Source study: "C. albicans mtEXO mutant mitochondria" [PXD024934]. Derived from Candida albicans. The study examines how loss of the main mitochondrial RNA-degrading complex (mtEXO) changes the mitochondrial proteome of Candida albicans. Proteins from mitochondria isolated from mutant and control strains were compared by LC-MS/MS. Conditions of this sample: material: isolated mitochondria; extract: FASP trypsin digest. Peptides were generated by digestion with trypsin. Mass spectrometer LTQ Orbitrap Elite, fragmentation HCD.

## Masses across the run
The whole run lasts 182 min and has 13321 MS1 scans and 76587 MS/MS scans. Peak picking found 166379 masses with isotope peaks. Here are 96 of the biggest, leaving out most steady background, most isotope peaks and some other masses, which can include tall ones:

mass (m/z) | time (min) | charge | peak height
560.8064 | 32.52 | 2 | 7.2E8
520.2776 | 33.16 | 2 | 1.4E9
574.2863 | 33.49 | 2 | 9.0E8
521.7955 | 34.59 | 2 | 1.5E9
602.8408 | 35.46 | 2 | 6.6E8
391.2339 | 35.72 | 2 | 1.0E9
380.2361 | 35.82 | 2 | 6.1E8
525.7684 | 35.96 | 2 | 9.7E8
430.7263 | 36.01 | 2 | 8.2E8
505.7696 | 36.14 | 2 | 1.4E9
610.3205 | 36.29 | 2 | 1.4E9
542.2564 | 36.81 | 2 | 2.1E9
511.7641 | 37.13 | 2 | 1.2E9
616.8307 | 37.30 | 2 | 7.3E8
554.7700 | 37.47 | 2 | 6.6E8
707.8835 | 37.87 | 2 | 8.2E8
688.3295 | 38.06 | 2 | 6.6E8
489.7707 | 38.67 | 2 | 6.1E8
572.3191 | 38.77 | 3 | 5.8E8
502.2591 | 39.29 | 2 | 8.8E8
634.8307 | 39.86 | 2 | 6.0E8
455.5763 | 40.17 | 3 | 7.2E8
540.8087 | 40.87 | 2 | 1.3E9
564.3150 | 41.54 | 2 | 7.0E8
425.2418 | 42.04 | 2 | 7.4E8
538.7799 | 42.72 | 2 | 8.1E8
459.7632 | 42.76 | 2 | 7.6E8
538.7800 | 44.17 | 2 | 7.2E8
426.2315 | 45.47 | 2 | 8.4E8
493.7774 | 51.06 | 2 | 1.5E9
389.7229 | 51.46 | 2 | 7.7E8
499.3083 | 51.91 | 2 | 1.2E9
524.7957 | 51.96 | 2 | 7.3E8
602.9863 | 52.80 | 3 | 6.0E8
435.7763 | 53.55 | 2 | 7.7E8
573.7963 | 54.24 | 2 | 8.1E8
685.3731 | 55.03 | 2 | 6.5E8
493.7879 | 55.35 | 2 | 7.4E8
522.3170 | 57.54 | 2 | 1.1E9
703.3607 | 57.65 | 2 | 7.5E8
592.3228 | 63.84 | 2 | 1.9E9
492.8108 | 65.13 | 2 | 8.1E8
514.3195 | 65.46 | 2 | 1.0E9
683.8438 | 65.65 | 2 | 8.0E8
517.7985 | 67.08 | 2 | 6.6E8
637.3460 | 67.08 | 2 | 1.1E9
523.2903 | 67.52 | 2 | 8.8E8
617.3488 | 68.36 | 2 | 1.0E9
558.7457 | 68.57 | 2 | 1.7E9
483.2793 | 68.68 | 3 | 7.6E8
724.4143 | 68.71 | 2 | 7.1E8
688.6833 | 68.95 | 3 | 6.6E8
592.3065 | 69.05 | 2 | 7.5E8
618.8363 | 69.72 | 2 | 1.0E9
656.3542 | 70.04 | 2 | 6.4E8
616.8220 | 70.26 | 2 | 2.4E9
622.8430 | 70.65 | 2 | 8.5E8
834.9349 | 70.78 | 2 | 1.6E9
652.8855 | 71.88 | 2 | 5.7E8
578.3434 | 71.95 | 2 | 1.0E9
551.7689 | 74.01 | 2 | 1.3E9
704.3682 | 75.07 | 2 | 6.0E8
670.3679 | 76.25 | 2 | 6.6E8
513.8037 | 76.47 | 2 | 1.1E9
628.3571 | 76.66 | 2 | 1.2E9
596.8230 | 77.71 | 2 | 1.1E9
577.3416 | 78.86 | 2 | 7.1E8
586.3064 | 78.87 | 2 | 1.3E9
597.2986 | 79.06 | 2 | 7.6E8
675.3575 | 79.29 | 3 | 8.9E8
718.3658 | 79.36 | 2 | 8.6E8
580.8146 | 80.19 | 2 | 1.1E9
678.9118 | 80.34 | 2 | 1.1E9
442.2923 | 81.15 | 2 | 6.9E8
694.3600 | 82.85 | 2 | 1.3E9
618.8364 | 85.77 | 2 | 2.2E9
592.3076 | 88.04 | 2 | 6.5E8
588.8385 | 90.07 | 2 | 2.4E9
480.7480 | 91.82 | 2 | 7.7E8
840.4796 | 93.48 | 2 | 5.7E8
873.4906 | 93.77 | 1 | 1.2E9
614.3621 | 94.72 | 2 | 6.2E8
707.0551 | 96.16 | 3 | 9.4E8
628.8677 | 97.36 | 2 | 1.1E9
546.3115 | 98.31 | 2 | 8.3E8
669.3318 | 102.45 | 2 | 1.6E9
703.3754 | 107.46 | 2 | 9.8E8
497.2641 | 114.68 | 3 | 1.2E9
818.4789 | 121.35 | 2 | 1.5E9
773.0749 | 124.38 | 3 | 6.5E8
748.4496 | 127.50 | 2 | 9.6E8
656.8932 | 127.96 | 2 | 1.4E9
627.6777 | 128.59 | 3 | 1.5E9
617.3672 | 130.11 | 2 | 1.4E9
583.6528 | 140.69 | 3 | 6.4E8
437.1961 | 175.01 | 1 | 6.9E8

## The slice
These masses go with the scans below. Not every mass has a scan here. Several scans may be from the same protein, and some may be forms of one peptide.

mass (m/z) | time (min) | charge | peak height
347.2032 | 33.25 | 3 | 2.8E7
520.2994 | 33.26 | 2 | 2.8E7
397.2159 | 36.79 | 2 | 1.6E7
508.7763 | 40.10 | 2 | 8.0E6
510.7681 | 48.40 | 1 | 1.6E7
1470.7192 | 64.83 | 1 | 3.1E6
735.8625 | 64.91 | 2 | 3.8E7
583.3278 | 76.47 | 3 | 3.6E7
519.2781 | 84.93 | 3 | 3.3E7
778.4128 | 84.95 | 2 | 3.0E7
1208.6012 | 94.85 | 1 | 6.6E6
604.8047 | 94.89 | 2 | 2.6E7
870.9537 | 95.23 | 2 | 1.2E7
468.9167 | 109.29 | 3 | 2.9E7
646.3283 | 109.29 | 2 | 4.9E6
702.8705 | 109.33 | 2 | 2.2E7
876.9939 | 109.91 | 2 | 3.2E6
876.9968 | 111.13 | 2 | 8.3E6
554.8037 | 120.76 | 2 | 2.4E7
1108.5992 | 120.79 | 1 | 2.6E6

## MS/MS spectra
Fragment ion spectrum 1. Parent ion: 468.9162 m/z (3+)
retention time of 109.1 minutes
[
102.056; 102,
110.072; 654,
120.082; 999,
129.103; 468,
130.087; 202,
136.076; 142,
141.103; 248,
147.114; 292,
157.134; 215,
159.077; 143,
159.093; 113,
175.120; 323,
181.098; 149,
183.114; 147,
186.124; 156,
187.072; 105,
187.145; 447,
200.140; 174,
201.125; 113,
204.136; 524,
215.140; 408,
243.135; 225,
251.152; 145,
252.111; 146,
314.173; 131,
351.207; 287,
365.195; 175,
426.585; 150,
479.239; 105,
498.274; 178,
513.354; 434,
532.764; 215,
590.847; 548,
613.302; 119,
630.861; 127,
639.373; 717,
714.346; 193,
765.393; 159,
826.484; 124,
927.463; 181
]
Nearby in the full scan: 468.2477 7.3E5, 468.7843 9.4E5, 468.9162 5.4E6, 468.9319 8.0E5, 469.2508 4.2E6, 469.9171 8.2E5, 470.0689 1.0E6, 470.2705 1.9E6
Top hit: INLHNVTDFFGK
Confidence: confident, 99%
Other possibilities: none
Peak annotations: H immonium at 110.072, F immonium at 120.082, y1-H2O at 129.103, y1-NH3 at 130.087, y1 at 147.114, y2-H2O at 186.124, a2 at 200.140, y2 at 204.136, y3 at 351.207, internal-NLH at 365.195, internal-NLHN at 479.239, y4 at 498.274, y9^2 at 532.764, y5 at 613.302, y6 at 714.346, y8 at 927.463

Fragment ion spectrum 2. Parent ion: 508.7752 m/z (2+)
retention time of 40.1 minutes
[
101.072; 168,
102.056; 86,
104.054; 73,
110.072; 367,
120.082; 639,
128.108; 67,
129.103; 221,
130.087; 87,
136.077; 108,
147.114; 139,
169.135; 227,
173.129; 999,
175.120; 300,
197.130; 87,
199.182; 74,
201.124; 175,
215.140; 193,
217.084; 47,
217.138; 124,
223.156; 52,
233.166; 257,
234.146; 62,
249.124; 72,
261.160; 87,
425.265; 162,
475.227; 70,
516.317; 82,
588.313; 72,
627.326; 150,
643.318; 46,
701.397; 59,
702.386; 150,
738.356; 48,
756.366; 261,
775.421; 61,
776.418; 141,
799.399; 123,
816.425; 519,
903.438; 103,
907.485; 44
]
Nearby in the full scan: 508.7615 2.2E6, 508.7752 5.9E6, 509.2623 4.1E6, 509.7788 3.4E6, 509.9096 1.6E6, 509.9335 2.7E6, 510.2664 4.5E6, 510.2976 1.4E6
Top hit: TVNGEELVR
Confidence: confident, 99%
Other possibilities: none
Peak annotations: E immonium at 102.056, a2 at 173.129, y1 at 175.120, b2 at 201.124, y4 at 516.317, y6 at 702.386, y7-NH3 at 799.399, y7 at 816.425

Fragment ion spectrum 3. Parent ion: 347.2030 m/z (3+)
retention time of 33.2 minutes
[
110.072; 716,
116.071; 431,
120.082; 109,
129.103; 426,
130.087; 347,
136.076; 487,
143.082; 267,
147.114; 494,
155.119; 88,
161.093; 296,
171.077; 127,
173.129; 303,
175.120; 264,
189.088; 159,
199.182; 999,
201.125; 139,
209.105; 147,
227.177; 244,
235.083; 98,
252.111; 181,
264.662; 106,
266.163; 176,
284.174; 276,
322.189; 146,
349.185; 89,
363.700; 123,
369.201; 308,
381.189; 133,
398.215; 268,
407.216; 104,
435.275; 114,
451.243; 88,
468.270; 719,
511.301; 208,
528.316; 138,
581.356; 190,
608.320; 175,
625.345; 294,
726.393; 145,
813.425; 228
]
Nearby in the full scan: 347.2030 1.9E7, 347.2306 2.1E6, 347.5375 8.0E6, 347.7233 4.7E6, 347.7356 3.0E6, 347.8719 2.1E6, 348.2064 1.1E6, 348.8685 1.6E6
Top hit: LLSTNLNHK
Confidence: confident, 99%
Other possibilities: none
Peak annotations: H immonium at 110.072, y1-H2O at 129.103, y1-NH3 at 130.087, y1 at 147.114, internal-ST-CO at 161.093, internal-ST-H2O at 171.077, internal-LS-CO at 173.129, internal-ST at 189.088, a2 at 199.182, internal-LS at 201.125, b2 at 227.177, internal-NH at 252.111, y2-H2O at 266.163, y2 at 284.174, y6^2 at 363.700, y3-NH3 at 381.189, y3 at 398.215, y7^2 at 407.216, y4 at 511.301, y5-NH3 at 608.320, y5 at 625.345, y6 at 726.393, y7 at 813.425

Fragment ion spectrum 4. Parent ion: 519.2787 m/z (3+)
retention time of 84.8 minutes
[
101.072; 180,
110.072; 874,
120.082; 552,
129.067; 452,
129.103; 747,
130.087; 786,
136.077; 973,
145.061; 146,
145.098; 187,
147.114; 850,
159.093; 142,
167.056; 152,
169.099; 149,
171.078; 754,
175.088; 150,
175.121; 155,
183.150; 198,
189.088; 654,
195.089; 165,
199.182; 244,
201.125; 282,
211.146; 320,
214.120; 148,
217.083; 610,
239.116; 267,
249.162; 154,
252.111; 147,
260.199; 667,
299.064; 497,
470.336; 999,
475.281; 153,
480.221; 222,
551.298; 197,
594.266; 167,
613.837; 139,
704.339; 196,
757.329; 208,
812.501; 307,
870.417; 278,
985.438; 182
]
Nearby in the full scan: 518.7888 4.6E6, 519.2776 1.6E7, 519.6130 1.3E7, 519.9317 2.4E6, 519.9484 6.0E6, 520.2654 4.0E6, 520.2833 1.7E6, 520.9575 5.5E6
Top hit: TDLYNHLNDPLLK
Confidence: confident, 99%
Other possibilities: none
Peak annotations: H immonium at 110.072, y1-H2O at 129.103, y1-NH3 at 130.087, Y immonium at 136.077, y1 at 147.114, internal-PL-CO at 183.150, a2 at 189.088, internal-PL at 211.146, b2 at 217.083, internal-NH at 252.111, y2 at 260.199, y4 at 470.336, y8^2 at 475.281, internal-HLND at 480.221, y10^2 at 613.837, y7 at 812.501

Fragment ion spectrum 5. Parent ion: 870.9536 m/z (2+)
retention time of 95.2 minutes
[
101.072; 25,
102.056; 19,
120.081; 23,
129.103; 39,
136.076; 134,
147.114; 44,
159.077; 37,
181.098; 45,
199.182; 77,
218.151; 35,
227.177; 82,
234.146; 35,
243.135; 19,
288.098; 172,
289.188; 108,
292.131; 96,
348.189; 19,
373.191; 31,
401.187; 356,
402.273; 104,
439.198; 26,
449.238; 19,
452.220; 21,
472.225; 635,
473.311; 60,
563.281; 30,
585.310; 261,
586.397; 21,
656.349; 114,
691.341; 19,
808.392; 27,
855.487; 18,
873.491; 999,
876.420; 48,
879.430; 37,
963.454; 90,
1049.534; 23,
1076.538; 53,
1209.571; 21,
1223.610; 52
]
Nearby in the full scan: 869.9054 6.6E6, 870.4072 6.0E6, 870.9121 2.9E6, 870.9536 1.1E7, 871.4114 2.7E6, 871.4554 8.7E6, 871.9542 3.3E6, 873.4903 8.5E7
Top hit: LLYQFLSGQQNTNSK
Confidence: confident, 99%
Other possibilities: none
Peak annotations: Q immonium at 101.072, F immonium at 120.081, y1-H2O at 129.103, Y immonium at 136.076, y1 at 147.114, a2 at 199.182, b2 at 227.177, y2 at 234.146, y3 at 348.189, y4 at 449.238, y5 at 563.281, y6 at 691.341, y8 at 876.420, y9 at 963.454, y10 at 1076.538, y11 at 1223.610
Probably mixed in: TGEIEC(cam)GLAGGIESMSK (2+), giving b2 at 159.077, y4 at 452.220, y8 at 808.392, y9 at 879.430, y11 at 1049.534, y12 at 1209.571

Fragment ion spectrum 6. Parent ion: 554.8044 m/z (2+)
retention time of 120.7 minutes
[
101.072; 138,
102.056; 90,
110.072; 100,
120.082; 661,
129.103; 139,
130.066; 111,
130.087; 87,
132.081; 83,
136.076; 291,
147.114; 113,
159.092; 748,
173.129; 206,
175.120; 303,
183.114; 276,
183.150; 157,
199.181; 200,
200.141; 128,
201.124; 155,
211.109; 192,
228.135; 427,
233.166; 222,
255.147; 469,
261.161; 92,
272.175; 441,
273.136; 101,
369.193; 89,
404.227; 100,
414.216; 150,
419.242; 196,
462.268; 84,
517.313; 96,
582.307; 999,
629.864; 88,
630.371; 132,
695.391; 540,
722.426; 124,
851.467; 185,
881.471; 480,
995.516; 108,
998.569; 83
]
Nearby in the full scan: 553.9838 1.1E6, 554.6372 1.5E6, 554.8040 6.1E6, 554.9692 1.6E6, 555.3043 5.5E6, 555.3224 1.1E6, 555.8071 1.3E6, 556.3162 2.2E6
Top hit: LNWIYFPR
Confidence: confident, 99%
Other possibilities: none
Peak annotations: F immonium at 120.082, Y immonium at 136.076, W immonium at 159.092, y1 at 175.120, a2 at 200.141, b2-NH3 at 211.109, b2 at 228.135, y2-NH3 at 255.147, y2 at 272.175, b3 at 414.216, y3 at 419.242, y4 at 582.307, y5 at 695.391, y6 at 881.471, y7 at 995.516

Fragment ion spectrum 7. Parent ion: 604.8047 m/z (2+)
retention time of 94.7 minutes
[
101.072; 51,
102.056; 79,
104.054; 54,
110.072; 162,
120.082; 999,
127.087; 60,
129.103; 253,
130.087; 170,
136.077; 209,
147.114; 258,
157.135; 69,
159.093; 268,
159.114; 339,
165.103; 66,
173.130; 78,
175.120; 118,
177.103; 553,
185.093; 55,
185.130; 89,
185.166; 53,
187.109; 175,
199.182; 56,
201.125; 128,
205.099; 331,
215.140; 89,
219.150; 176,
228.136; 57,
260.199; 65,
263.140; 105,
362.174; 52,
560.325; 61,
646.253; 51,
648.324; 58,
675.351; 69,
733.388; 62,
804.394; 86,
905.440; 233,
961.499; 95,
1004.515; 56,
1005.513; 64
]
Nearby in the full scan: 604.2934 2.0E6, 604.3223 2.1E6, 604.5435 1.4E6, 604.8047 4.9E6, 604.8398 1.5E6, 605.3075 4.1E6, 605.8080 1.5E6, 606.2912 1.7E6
Top hit: GFVTEDNWLK
Confidence: confident, 99%
Other possibilities: none
Peak annotations: E immonium at 102.056, F immonium at 120.082, y1-H2O at 129.103, y1-NH3 at 130.087, y1 at 147.114, W immonium at 159.093, internal-VT-CO at 173.130, a2 at 177.103, internal-VT at 201.125, b2 at 205.099, y2 at 260.199, y4 at 560.325, y5 at 675.351, y6 at 804.394, y7 at 905.440, y8 at 1004.515, y8 13C at 1005.513

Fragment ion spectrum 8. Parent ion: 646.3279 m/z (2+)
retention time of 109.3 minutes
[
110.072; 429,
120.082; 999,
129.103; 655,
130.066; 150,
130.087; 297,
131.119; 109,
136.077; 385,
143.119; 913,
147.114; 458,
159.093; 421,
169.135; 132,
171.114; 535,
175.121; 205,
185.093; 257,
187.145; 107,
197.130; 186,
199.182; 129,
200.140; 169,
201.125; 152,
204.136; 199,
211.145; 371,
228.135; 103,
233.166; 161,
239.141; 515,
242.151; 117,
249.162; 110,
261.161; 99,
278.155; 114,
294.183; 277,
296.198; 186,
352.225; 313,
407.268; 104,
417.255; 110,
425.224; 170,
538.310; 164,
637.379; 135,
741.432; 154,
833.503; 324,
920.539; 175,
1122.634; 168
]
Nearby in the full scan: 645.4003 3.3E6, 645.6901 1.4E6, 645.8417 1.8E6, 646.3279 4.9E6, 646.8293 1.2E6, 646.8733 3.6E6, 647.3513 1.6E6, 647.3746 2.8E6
Top hit: NLHNVTDFFGK
Confidence: doubtful, 30%
Other possibilities: none
Peak annotations: H immonium at 110.072, F immonium at 120.082, y1-H2O at 129.103, y1-NH3 at 130.087, y1 at 147.114, a2 at 200.140, y2 at 204.136, b2 at 228.135

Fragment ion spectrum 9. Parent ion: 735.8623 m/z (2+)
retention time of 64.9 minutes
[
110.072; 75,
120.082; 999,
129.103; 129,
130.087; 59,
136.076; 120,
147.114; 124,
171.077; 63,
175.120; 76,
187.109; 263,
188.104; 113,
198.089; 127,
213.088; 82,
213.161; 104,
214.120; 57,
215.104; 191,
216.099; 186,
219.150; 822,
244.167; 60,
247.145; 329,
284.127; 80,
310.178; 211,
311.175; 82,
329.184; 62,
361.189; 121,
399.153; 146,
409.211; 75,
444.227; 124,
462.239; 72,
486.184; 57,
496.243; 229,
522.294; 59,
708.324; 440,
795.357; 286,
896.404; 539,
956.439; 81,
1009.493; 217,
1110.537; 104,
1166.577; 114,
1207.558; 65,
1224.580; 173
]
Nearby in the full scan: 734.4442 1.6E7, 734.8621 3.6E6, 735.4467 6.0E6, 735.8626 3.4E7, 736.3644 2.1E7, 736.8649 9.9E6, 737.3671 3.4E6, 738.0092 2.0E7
Top hit: FVNTLTSPDGEYK
Confidence: confident, 99%
Other possibilities: none
Peak annotations: F immonium at 120.082, y1-H2O at 129.103, y1-NH3 at 130.087, Y immonium at 136.076, y1 at 147.114, internal-NT-CO at 188.104, internal-NT-H2O at 198.089, internal-PD at 213.088, internal-VN at 214.120, internal-NT at 216.099, a2 at 219.150, b2 at 247.145, y2 at 310.178, internal-NTL-H2O at 311.175, internal-NTL at 329.184, b3 at 361.189, internal-PDGE at 399.153, b4-H2O at 444.227, b4 at 462.239, y4 at 496.243, y6 at 708.324, y7 at 795.357, y8 at 896.404, y9 at 1009.493, y10 at 1110.537, y11-NH3 at 1207.558, y11 at 1224.580

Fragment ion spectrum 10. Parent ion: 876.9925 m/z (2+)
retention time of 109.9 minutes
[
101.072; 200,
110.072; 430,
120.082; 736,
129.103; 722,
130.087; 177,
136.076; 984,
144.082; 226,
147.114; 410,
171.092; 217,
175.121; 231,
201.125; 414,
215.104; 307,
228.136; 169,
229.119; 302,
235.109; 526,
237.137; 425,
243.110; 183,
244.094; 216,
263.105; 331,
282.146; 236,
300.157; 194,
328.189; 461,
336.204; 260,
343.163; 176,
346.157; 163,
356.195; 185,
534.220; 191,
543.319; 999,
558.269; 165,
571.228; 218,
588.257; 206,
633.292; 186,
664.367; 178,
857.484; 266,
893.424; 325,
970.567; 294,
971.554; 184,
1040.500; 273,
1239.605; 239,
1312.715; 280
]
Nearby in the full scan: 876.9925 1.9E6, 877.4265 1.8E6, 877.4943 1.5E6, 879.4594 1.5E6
Top hit: VDLINEVIVNTPPTTK
Confidence: fairly confident, 90%
Other possibilities: none
Peak annotations: y1-H2O at 129.103, y1-NH3 at 130.087, y1 at 147.114, b2 at 215.104, internal-PTT-H2O at 282.146, internal-PTT at 300.157, b3 at 328.189, internal-NEV at 343.163, y5 at 543.319, y8 at 857.484, y9 at 970.567, y12 at 1312.715

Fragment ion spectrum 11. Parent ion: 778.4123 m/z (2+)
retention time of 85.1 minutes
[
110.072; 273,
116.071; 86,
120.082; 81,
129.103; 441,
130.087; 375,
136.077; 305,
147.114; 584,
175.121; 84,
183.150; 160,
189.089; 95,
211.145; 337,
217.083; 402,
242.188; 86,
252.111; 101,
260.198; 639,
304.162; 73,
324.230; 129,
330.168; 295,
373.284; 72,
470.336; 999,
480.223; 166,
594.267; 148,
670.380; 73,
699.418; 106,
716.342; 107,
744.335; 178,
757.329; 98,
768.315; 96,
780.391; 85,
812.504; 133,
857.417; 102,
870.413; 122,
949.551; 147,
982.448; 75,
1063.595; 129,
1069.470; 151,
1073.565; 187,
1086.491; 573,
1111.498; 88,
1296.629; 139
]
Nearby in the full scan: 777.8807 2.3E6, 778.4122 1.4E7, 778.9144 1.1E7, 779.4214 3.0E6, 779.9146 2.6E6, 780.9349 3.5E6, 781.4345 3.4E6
Same neutral mass as scan 4, in a different charge state and at about the same time. Shared peaks include that scan's b2, y1, y2 and y4.
Top hit: TDLYNHLNDPLLK
Confidence: confident, 99%
Other possibilities: none
Peak annotations: H immonium at 110.072, y1-H2O at 129.103, y1-NH3 at 130.087, Y immonium at 136.077, y1 at 147.114, internal-PL-CO at 183.150, a2 at 189.089, internal-PL at 211.145, b2 at 217.083, y2-H2O at 242.188, internal-NH at 252.111, y2 at 260.198, internal-PLL at 324.230, b3 at 330.168, y3 at 373.284, y4 at 470.336, internal-HLND at 480.223, y11^2 at 670.380, a6 at 716.342, b6 at 744.335, b7 at 857.417, y8 at 949.551, y9 at 1063.595, b9-NH3 at 1069.470, b9 at 1086.491, b11 at 1296.629

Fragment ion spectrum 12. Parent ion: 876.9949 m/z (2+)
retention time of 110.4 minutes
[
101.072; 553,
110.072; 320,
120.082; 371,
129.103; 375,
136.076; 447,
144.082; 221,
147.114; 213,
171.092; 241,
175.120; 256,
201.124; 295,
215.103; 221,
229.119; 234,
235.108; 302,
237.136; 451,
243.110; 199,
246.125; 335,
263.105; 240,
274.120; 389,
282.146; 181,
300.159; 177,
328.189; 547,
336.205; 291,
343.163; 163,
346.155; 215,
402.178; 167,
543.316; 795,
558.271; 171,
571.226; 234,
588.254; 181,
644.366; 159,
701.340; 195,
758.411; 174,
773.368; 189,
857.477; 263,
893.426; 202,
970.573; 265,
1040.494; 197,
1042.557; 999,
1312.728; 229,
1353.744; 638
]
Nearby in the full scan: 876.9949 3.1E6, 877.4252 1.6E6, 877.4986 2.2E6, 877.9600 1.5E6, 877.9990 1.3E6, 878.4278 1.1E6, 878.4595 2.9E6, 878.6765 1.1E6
The same precursor as scan 10. The peaks in common include scan 10's b2, b3, y1, y5, y8, y9 and y12.
Top hit: VDLINEVIVNTPPTTK
Confidence: confident, 99%
Other possibilities: none
Peak annotations: y1-H2O at 129.103, y1 at 147.114, b2 at 215.103, internal-PTT-H2O at 282.146, internal-PTT at 300.159, b3 at 328.189, internal-NEV at 343.163, y5 at 543.316, y6 at 644.366, y7 at 758.411, y8 at 857.477, y9 at 970.573, y12 at 1312.728

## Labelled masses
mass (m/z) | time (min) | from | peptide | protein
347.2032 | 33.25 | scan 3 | LLSTNLNHK | AGC1
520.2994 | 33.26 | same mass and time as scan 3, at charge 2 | LLSTNLNHK | AGC1
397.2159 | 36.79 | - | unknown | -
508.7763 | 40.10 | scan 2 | TVNGEELVR | AGC1
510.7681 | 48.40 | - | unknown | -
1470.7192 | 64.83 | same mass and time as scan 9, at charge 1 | FVNTLTSPDGEYK | AGC1
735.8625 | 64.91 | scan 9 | FVNTLTSPDGEYK | AGC1
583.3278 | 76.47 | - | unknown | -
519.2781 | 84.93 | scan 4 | TDLYNHLNDPLLK | AGC1
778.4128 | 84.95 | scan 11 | TDLYNHLNDPLLK | AGC1
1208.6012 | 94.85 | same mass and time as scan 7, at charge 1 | GFVTEDNWLK | AGC1
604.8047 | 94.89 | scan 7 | GFVTEDNWLK | AGC1
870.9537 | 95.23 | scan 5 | LLYQFLSGQQNTNSK | AGC1
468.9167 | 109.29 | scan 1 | INLHNVTDFFGK | AGC1
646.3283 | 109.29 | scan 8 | NLHNVTDFFGK (only a guess) | AGC1, if the peptide is right
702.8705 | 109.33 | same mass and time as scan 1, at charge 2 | INLHNVTDFFGK | AGC1
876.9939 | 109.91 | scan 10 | VDLINEVIVNTPPTTK | AGC1
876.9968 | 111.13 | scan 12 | VDLINEVIVNTPPTTK | AGC1
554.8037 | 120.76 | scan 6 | LNWIYFPR | AGC1
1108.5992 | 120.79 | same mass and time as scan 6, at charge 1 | LNWIYFPR | AGC1

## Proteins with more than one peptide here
- Scans 1, 2, 3, 4, 5, 6, 7, 9, 10, 11 and 12: 9 peptides of Mitochondrial aspartate-glutamate transporter AGC1 (AGC1, Q5AL11). These scans cover residues 62-99, 127-134, 172-189, 196-207, 226-241 and 251-263 of its 731 residues. Scan 8 may belong here too.